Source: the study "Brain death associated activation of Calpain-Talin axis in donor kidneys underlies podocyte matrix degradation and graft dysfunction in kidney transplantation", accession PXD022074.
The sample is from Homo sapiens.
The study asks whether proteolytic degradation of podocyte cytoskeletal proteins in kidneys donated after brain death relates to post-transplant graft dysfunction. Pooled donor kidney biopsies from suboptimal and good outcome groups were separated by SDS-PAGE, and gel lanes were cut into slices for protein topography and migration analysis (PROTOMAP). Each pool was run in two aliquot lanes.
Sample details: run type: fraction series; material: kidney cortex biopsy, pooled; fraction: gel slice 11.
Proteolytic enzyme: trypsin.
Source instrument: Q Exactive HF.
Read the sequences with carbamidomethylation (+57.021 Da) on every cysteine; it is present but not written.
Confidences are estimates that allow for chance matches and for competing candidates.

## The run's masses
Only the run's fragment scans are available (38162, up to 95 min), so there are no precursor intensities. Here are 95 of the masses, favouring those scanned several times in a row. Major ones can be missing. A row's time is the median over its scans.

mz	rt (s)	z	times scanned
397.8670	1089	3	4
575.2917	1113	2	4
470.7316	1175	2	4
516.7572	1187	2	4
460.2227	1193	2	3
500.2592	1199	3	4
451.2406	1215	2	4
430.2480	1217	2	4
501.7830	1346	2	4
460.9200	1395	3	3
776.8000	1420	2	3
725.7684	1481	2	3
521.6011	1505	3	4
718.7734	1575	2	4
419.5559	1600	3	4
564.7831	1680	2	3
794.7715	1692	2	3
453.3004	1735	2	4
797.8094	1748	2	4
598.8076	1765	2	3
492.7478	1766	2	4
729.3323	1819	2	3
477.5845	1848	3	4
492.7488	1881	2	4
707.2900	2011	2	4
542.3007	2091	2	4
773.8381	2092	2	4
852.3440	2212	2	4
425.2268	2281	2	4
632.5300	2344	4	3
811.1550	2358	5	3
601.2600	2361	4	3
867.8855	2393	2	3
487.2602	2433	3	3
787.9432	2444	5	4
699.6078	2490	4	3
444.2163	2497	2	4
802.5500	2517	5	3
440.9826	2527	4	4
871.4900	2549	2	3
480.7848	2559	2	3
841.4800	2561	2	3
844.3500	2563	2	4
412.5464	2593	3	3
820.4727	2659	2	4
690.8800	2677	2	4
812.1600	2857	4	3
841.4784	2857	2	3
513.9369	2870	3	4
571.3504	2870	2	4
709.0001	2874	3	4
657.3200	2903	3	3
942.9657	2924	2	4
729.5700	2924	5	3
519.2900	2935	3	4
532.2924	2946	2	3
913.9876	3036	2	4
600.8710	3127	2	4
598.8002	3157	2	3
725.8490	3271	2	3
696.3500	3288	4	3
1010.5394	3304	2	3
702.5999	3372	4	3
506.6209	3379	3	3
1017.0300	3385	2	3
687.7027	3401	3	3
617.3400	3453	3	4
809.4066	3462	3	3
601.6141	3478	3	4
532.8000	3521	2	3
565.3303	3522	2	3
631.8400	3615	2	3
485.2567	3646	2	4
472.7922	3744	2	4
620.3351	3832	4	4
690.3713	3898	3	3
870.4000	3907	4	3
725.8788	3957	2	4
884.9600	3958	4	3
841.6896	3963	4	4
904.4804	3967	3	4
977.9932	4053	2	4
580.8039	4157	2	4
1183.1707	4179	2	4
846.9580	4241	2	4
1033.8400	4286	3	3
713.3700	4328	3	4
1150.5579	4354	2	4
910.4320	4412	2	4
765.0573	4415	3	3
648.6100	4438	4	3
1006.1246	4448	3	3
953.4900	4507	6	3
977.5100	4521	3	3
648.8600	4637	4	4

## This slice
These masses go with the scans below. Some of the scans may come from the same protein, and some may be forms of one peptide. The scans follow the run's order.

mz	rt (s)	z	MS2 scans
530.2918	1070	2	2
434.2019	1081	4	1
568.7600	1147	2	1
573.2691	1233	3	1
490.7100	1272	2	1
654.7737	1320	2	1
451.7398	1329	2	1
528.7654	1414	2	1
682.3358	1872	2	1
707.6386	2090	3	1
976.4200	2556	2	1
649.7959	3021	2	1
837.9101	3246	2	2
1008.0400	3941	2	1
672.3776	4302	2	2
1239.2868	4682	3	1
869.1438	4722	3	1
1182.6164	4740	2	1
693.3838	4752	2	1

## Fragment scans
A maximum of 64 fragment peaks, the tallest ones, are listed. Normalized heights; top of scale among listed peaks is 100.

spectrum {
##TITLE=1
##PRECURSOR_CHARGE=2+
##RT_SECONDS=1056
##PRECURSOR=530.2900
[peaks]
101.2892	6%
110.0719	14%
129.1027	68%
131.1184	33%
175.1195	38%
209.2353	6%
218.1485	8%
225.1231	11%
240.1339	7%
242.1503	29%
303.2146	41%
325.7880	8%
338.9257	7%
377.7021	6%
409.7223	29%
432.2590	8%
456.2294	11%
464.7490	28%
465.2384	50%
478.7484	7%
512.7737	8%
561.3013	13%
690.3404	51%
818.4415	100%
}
Candidate: LQKEEEKR, 0.90
Source protein: Golgi resident protein GCP60 (ACBD3, Q9H3P7)
Peak assignments: 175.1195 = y1 | 225.1231 = b2-17 | 242.1503 = b2 | 303.2146 = y2 | 409.7223 = y6(2+) | 432.2590 = y3 | 464.7490 = y7-18(2+) | 465.2384 = y7-17(2+) | 561.3013 = y4 | 690.3404 = y5 | 818.4415 = y6

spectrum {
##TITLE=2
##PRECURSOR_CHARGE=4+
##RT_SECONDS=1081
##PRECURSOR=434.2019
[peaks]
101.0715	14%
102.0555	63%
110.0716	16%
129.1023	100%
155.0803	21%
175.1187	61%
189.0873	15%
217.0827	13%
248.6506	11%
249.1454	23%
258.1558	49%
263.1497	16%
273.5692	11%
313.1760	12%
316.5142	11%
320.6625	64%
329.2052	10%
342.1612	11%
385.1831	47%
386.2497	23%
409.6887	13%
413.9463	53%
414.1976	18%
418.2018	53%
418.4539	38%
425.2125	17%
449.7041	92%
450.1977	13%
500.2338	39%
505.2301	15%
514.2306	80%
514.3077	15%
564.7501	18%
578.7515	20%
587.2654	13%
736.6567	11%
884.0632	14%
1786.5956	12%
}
Candidate: RPRDDEEEEQKM(+15.99)R, 0.99
Source protein: Beta-catenin-like protein 1 (CTNNBL1, Q8WYA6)
Peak assignments: 101.0715 = immonium Q | 102.0555 = immonium E | 175.1187 = y1 | 258.1558 = y2-64 | 263.1497 = b4(2+) | 320.6625 = b5(2+) | 385.1831 = b6(2+) | 386.2497 = y3-64 | 409.6887 = y6-18(2+) | 418.2018 = p-64(4+) | 418.4539 = p-64(4+) iso1 | 449.7041 = b7(2+) | 505.2301 = b8-18(2+) | 514.2306 = b8(2+) | 514.3077 = y4-64 | 578.7515 = b9(2+)

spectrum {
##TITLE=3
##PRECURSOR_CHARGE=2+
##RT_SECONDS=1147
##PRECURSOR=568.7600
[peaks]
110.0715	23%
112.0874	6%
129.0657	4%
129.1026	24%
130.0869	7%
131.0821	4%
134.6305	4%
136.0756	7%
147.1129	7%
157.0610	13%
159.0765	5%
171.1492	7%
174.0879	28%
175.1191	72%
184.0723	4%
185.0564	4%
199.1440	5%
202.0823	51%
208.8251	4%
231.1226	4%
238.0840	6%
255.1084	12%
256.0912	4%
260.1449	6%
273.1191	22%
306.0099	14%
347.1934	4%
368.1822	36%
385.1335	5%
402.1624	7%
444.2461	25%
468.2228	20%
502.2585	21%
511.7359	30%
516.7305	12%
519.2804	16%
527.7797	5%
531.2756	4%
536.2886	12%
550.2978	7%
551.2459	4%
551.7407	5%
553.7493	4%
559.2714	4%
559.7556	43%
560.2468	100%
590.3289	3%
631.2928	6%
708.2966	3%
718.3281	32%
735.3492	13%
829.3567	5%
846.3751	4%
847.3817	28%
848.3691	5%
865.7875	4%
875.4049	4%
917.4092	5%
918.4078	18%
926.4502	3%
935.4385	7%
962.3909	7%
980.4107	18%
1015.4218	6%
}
Candidate: NSAESEGMRR, 0.99
Source protein: Xaa-Pro aminopeptidase 1 (XPNPEP1, Q9NQW7)
Peak assignments: 112.0874 = immonium R-17 | 131.0821 = internal SA-28 | 159.0765 = internal SA | 174.0879 = a2 | 175.1191 = y1 | 184.0723 = b2-18 | 185.0564 = b2-17 | 202.0823 = b2 | 255.1084 = b3-18 | 256.0912 = b3-17 | 273.1191 = b3 | 368.1822 = y6(2+) | 385.1335 = b4-17 | 402.1624 = b4 | 468.2228 = y8(2+) | 502.2585 = y4-17 | 511.7359 = y9(2+) | 519.2804 = y4 | 559.7556 = p-18(2+) | 560.2468 = p-17(2+) | 631.2928 = y5-17 | 718.3281 = y6-17 | 735.3492 = y6 | 847.3817 = y7-17 | 918.4078 = y8-17 | 935.4385 = y8 | 962.3909 = b9

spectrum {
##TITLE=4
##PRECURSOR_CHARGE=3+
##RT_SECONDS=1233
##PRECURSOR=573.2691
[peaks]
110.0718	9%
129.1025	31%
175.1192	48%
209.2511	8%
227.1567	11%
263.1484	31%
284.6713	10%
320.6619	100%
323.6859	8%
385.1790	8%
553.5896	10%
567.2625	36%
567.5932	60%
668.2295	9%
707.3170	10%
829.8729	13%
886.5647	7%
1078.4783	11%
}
Compared with scan 2, the neutral mass is about 15.99 Da lighter. Recurring here: scan 2's b4(2+), b5(2+), b6(2+) and y1.
Candidate: RPRDDEEEEQKMR, 0.90
Source protein: Beta-catenin-like protein 1 (CTNNBL1, Q8WYA6)
Peak assignments: 175.1192 = y1 | 263.1484 = b4(2+) | 320.6619 = b5(2+) | 385.1790 = b6(2+) | 567.2625 = p-18(3+) | 567.5932 = p-17(3+) | 1078.4783 = y8

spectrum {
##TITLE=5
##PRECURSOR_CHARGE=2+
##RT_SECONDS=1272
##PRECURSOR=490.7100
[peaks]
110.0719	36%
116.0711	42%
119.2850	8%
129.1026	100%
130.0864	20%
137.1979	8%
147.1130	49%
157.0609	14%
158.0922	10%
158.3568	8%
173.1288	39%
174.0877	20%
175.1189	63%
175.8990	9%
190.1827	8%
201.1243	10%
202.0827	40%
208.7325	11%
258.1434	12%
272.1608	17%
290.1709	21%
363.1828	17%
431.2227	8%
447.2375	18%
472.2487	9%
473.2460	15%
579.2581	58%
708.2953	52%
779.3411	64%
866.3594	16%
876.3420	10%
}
Against scan 3, this peptide measures about 156.10 Da lighter. Recurring here: scan 3's b2 and y1. Shifted by that mass: that scan's y4 to 363.1828 (y3 here), y6 to 579.2581 (y5 here), y8 to 779.3411 (y7 here).
Candidate: NSAESEGMR, 0.99
Source protein: Xaa-Pro aminopeptidase 1 (XPNPEP1, Q9NQW7)
Peak assignments: 158.0922 = y1-17 | 174.0877 = a2 | 175.1189 = y1 | 202.0827 = b2 | 363.1828 = y3 | 579.2581 = y5 | 708.2953 = y6 | 779.3411 = y7 | 866.3594 = y8

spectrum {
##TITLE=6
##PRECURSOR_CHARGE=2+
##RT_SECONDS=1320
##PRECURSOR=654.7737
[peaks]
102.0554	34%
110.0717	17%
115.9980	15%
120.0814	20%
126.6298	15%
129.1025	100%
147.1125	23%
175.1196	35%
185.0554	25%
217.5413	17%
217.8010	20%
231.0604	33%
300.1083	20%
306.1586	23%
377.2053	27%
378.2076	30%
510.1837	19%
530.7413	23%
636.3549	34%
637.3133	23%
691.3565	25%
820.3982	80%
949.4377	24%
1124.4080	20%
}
Candidate: DDEEEEQKMR, 0.99
Source protein: Beta-catenin-like protein 1 (CTNNBL1, Q8WYA6)
Peak assignments: 102.0554 = immonium E | 175.1196 = y1 | 231.0604 = b2 | 306.1586 = y2 | 530.7413 = y8-18(2+) | 691.3565 = y5 | 820.3982 = y6 | 949.4377 = y7

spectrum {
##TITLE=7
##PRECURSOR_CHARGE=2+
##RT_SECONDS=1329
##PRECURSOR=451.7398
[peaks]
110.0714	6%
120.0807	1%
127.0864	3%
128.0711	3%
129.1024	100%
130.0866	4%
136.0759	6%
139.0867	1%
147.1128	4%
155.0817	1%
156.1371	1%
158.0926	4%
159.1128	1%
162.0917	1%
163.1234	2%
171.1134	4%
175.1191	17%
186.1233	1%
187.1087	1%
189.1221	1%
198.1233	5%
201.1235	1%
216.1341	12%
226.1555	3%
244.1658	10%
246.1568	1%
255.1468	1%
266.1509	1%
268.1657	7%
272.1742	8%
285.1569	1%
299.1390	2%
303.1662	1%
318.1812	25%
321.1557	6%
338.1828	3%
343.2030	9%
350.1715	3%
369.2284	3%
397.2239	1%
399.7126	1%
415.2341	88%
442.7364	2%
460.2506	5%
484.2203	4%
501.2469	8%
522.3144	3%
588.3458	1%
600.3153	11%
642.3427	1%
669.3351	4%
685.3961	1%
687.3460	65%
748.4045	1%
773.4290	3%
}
Candidate: SKSVYYR, 0.98
Source protein: Golgi resident protein GCP60 (ACBD3, Q9H3P7)
Peak assignments: 136.0759 = immonium Y | 158.0926 = y1-17 | 175.1191 = y1 | 198.1233 = b2-18 | 216.1341 = b2 | 285.1569 = b3-18 | 303.1662 = b3 | 321.1557 = y2-17 | 338.1828 = y2 | 350.1715 = internal SVY | 399.7126 = y6-17(2+) | 442.7364 = p-18(2+) | 484.2203 = y3-17 | 501.2469 = y3 | 600.3153 = y4 | 669.3351 = y5-18 | 687.3460 = y5

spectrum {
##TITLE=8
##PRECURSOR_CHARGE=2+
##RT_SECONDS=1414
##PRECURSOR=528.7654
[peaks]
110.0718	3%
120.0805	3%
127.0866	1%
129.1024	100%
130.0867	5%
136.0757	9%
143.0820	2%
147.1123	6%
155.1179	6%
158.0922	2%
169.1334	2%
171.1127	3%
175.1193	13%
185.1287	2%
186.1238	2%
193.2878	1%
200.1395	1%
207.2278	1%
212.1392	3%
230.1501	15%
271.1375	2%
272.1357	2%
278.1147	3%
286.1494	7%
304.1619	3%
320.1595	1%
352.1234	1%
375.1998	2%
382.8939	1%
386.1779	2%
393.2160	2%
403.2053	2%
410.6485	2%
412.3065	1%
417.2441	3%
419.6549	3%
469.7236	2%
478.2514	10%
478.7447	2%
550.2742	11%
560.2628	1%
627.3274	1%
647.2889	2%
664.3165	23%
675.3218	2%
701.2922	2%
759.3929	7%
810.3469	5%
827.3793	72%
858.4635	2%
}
Candidate: TKYNFNNR, 0.99
Source protein: Xaa-Pro aminopeptidase 1 (XPNPEP1, Q9NQW7)
Peak assignments: 120.0805 = immonium F | 136.0757 = immonium Y | 158.0922 = y1-17 | 175.1193 = y1 | 212.1392 = b2-18 | 230.1501 = b2 | 272.1357 = y2-17 | 278.1147 = internal YN | 375.1998 = b3-18 | 386.1779 = y3-17 | 393.2160 = b3 | 403.2053 = y3 | 469.7236 = y7-17(2+) | 550.2742 = y4 | 647.2889 = y5-17 | 664.3165 = y5 | 810.3469 = y6-17 | 827.3793 = y6

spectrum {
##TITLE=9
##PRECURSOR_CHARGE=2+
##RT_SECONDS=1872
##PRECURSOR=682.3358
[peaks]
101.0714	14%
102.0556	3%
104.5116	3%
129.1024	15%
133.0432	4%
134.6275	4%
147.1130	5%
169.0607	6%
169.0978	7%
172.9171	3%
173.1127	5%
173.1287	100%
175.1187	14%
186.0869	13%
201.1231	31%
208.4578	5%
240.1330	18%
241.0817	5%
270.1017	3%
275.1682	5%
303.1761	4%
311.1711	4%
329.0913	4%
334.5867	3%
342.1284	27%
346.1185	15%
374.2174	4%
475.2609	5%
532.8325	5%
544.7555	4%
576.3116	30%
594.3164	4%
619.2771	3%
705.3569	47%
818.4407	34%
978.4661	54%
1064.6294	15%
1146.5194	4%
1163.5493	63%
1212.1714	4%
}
Candidate: TVGQCLETTAQR, 0.99
Source protein: Medium-chain acyl-CoA ligase ACSF2, mitochondrial (ACSF2, Q96CM8)
Peak assignments: 101.0714 = immonium Q | 102.0556 = immonium E | 133.0432 = immonium C(cam) | 173.1287 = a2 | 175.1187 = y1 | 186.0869 = internal GQ | 201.1231 = b2 | 240.1330 = b3-18 | 303.1761 = y2 | 346.1185 = internal GQC | 374.2174 = y3 | 475.2609 = y4 | 544.7555 = y9-18(2+) | 576.3116 = y5 | 705.3569 = y6 | 818.4407 = y7 | 978.4661 = y8 | 1146.5194 = y10-17 | 1163.5493 = y10

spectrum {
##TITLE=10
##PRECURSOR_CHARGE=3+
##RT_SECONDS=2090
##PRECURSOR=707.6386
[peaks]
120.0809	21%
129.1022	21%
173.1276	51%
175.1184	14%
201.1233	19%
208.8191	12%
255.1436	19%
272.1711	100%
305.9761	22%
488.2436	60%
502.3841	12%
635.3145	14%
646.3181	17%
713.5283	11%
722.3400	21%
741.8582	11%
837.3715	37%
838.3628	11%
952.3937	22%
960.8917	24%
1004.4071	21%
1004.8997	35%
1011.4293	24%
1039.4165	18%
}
Candidate: LSSSDRYSDASDDSFSEPR, 0.99
Source protein: CTP synthase 2 (CTPS2, Q9NRF8)
Peak assignments: 120.0809 = immonium F | 173.1276 = a2 | 175.1184 = y1 | 201.1233 = b2 | 255.1436 = y2-17 | 272.1711 = y2 | 488.2436 = y4 | 635.3145 = y5 | 646.3181 = b6 | 722.3400 = y6 | 837.3715 = y7 | 952.3937 = y8 | 960.8917 = y17(2+) | 1004.4071 = y18(2+) | 1011.4293 = b9 | 1039.4165 = y9

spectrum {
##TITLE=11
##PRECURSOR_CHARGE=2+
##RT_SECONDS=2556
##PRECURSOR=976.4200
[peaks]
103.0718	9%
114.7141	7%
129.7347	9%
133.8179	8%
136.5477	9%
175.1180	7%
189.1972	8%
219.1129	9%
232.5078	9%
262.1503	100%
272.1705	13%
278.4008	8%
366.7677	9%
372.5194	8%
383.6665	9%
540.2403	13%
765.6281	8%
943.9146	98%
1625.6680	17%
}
Candidate: FALSAMDM(+15.99)EQRDYDSR via the M+1 peak, 0.45 / FALSAM(+15.99)DMEQRDYDSR via the M+1 peak, 0.45
Source protein: Glutaminase kidney isoform, mitochondrial (GLS, O94925)
Peak assignments (first sequence): 175.1180 = y1 | 219.1129 = b2 | 262.1503 = y2 | 540.2403 = y4 | 943.9146 = p-64(2+)

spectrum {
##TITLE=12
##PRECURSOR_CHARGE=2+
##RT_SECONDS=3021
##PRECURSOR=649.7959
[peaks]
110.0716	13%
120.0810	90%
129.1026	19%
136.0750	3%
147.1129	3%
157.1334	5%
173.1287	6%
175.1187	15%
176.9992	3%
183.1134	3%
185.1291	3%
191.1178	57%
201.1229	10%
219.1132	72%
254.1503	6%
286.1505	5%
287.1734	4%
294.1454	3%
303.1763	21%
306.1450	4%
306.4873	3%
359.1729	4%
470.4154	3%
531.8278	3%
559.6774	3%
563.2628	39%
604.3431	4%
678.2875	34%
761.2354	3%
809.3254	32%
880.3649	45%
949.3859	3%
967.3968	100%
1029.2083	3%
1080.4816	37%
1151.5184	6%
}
Candidate: FALSAMDMEQR, 0.99
Source protein: Glutaminase kidney isoform, mitochondrial (GLS, O94925)
Peak assignments: 120.0810 = immonium F | 157.1334 = internal AL-28 | 173.1287 = internal LS-28 | 175.1187 = y1 | 183.1134 = internal LS-18 | 185.1291 = internal AL | 191.1178 = a2 | 201.1229 = internal LS | 219.1132 = b2 | 286.1505 = y2-17 | 303.1763 = y2 | 563.2628 = y4 | 678.2875 = y5 | 809.3254 = y6 | 880.3649 = y7 | 949.3859 = y8-18 | 967.3968 = y8 | 1080.4816 = y9 | 1151.5184 = y10

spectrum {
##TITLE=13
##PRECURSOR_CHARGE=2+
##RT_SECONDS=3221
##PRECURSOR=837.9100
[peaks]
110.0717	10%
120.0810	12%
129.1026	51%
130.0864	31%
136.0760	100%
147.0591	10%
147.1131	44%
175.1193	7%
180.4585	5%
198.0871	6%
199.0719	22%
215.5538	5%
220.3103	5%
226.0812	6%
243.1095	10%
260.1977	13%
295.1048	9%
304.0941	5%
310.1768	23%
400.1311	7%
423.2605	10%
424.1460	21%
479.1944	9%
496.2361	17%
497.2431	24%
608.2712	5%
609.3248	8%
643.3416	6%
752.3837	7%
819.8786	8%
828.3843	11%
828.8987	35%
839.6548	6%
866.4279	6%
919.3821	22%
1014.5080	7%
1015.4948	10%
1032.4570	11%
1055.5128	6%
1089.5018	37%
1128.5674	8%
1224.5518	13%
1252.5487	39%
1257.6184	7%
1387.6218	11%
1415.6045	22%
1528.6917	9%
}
Candidate: (+42.01)-ESGDRNFAIGYYLK, 0.75
Source protein: Glutaminase kidney isoform, mitochondrial (GLS, O94925), if the peptide is right
Peak assignments: 120.0810 = immonium F | 129.1026 = y1-18 | 130.0864 = y1-17 | 136.0760 = immonium Y | 147.1131 = y1 | 260.1977 = y2 | 423.2605 = y3 | 643.3416 = y5 | 752.3837 = y13(2+) | 828.8987 = p-18(2+) | 919.3821 = b8 | 1032.4570 = b9 | 1089.5018 = b10 | 1224.5518 = a11 | 1252.5487 = b11 | 1387.6218 = a12 | 1415.6045 = b12 | 1528.6917 = b13

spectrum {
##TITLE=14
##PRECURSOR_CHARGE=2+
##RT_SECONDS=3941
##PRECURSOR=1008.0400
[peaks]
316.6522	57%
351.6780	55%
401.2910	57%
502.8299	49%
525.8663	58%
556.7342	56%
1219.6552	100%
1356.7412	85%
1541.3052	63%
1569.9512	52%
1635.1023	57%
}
Candidate: no confident match

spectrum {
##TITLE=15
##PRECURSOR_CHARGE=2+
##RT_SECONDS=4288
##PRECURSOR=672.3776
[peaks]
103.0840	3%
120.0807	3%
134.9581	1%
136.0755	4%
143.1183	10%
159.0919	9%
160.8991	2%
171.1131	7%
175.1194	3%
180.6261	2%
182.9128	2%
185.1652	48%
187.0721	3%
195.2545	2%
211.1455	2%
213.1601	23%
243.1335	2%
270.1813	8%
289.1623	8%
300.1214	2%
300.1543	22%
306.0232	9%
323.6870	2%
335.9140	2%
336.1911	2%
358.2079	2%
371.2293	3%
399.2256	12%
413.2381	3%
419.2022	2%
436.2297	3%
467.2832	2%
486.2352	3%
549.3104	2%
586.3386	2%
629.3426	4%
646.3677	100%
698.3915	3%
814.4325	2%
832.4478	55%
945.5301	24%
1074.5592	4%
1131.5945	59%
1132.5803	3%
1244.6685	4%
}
Candidate: VLGELWPLFGGR, 0.99
Source protein: ATP-binding cassette sub-family D member 3 (ABCD3, P28288)
Peak assignments: 120.0807 = immonium F | 143.1183 = internal LG-28 | 159.0919 = immonium W | 171.1131 = internal LG | 175.1194 = y1 | 185.1652 = a2 | 187.0721 = internal GE | 211.1455 = internal PL | 213.1601 = b2 | 243.1335 = internal EL | 270.1813 = b3 | 289.1623 = y3 | 300.1543 = internal LGE | 323.6870 = y6(2+) | 371.2293 = a4 | 399.2256 = b4 | 413.2381 = internal LGEL | 419.2022 = y4-17 | 436.2297 = y4 | 486.2352 = internal GELW | 549.3104 = y5 | 629.3426 = y6-17 | 646.3677 = y6 | 698.3915 = b6 | 832.4478 = y7 | 945.5301 = y8 | 1131.5945 = y10 | 1244.6685 = y11

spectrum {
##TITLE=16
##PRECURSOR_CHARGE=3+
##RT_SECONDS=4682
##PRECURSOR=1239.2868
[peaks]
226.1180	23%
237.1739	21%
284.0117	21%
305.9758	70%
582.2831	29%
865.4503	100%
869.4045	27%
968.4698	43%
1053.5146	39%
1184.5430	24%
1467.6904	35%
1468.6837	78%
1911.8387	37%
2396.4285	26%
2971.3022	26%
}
Candidate: VPVDGNKEEPQICVIELGGTIGDIEGMPFVEAFR, 0.60
Source protein: CTP synthase 2 (CTPS2, Q9NRF8), if the peptide is right
Peak assignments: 226.1180 = internal PQ | 582.2831 = b6 | 865.4503 = y7 | 968.4698 = b9 | 1053.5146 = y9 | 1467.6904 = y13

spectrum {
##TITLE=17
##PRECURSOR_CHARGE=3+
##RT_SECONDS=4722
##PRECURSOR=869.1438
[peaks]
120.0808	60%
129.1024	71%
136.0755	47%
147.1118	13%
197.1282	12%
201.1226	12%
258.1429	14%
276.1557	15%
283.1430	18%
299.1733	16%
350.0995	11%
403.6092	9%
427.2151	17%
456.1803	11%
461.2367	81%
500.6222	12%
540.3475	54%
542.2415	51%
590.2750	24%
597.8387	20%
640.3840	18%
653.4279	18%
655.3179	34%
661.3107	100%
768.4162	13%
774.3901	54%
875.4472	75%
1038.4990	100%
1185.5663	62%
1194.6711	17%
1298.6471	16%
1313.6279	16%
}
Candidate: IKQGLLPSLEDLLFYTIAEGQEK, 0.99
Source protein: Glutaminase kidney isoform, mitochondrial (GLS, O94925)
Peak assignments: 120.0808 = immonium F | 129.1024 = y1-18 | 136.0755 = immonium Y | 147.1118 = y1 | 201.1226 = internal SL | 258.1429 = y2-18 | 276.1557 = y2 | 427.2151 = internal PSLE | 461.2367 = y4 | 540.3475 = b5 | 542.2415 = internal PSLED | 590.2750 = y5 | 597.8387 = b11(2+) | 653.4279 = b6 | 661.3107 = y6 | 774.3901 = y7 | 875.4472 = y8 | 1038.4990 = y9 | 1185.5663 = y10 | 1194.6711 = b11 | 1298.6471 = y11

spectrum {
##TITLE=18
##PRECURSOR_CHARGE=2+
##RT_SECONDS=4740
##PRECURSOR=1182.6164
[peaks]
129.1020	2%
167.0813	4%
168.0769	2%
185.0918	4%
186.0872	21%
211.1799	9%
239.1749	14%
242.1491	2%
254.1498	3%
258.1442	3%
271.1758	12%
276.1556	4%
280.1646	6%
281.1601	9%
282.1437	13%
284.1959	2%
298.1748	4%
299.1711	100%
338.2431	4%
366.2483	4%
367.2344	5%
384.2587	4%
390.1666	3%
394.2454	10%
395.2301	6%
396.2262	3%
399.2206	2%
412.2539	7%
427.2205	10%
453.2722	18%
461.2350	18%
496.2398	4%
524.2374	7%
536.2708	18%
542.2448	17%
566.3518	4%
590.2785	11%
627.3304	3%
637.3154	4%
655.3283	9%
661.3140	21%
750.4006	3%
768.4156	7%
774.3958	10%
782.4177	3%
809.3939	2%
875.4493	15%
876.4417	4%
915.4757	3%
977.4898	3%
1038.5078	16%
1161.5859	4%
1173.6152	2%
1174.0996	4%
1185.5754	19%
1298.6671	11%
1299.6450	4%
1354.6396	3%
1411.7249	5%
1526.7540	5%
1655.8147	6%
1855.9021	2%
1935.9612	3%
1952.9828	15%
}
Against scan 17, the neutral mass is about 241.19 Da lighter. The peaks in common include that scan's y4, y5, y6, y7, y8, y9, y10 and y11.
Candidate: QGLLPSLEDLLFYTIAEGQEK, 0.99
Source protein: Glutaminase kidney isoform, mitochondrial (GLS, O94925)
Peak assignments: 129.1020 = y1-18 | 167.0813 = internal PS-18 | 168.0769 = b2-18 | 185.0918 = internal PS | 186.0872 = b2 | 258.1442 = y2-18 | 271.1758 = a3 | 276.1556 = y2 | 280.1646 = internal LPS-18 | 281.1601 = b3-18 | 282.1437 = b3-17 | 284.1959 = internal GLL | 298.1748 = internal LPS | 299.1711 = b3 | 384.2587 = a4 | 394.2454 = b4-18 | 395.2301 = b4-17 | 412.2539 = b4 | 427.2205 = internal PSLE | 461.2350 = y4 | 542.2448 = internal PSLED | 590.2785 = y5 | 655.3283 = internal PSLEDL | 661.3140 = y6 | 774.3958 = y7 | 875.4493 = y8 | 876.4417 = y15-17(2+) | 1038.5078 = y9 | 1173.6152 = p-18(2+) | 1174.0996 = p-17(2+) | 1185.5754 = y10 | 1298.6671 = y11 | 1526.7540 = y13 | 1655.8147 = y14 | 1935.9612 = y17-17 | 1952.9828 = y17

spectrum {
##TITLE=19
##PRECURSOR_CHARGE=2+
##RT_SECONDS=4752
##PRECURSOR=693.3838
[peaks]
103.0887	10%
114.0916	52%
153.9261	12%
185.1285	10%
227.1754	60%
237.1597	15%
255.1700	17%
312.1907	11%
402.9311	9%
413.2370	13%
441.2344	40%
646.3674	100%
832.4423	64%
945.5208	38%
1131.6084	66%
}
Candidate: (+42.01)-VLGELWPLFGGR, 0.35
Source protein: ATP-binding cassette sub-family D member 3 (ABCD3, P28288), if the peptide is right
Peak assignments: 114.0916 = a1 | 227.1754 = a2 | 237.1597 = b2-18 | 255.1700 = b2 | 312.1907 = b3 | 413.2370 = a4 | 441.2344 = b4 | 646.3674 = y6 | 832.4423 = y7 | 945.5208 = y8 | 1131.6084 = y10

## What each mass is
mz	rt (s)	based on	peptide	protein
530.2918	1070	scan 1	LQKEEEKR	ACBD3
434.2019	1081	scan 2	RPRDDEEEEQKM(+15.99)R	CTNNBL1
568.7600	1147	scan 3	NSAESEGMRR	XPNPEP1
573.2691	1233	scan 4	RPRDDEEEEQKMR	CTNNBL1
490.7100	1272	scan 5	NSAESEGMR	XPNPEP1
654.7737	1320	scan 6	DDEEEEQKMR	CTNNBL1
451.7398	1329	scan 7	SKSVYYR	ACBD3
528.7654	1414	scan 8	TKYNFNNR	XPNPEP1
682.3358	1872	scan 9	TVGQCLETTAQR	ACSF2
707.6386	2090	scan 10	LSSSDRYSDASDDSFSEPR	CTPS2
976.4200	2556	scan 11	FALSAMDM(+15.99)EQRDYDSR via the M+1 peak (site uncertain)	GLS
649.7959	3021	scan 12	FALSAMDMEQR	GLS
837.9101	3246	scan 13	(+42.01)-ESGDRNFAIGYYLK (uncertain)	GLS, if the peptide is right
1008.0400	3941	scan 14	unassigned	-
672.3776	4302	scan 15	VLGELWPLFGGR	ABCD3
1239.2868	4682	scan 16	VPVDGNKEEPQICVIELGGTIGDIEGMPFVEAFR (uncertain)	CTPS2, if the peptide is right
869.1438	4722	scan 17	IKQGLLPSLEDLLFYTIAEGQEK	GLS
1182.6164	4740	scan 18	QGLLPSLEDLLFYTIAEGQEK	GLS
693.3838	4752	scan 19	(+42.01)-VLGELWPLFGGR (only a guess)	ABCD3, if the peptide is right

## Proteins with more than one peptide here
- Scans 1 and 7: 2 peptides of Golgi resident protein GCP60 (ACBD3, Q9H3P7). These scans cover residues 207-214 and 517-523 of its 528 residues.
- Scans 2, 4 and 6: 2 peptides of Beta-catenin-like protein 1 (CTNNBL1, Q8WYA6). These scans cover residues 17-29 of its 563 residues.
- Scans 3, 5 and 8: 3 peptides of Xaa-Pro aminopeptidase 1 (XPNPEP1, Q9NQW7). These scans cover residues 323-332 and 547-554 of its 623 residues.
- Scans 11, 12, 17 and 18: 4 peptides of Glutaminase kidney isoform, mitochondrial (GLS, O94925). These scans cover residues 131-153 and 572-587 of its 669 residues. Scan 13 may belong here too.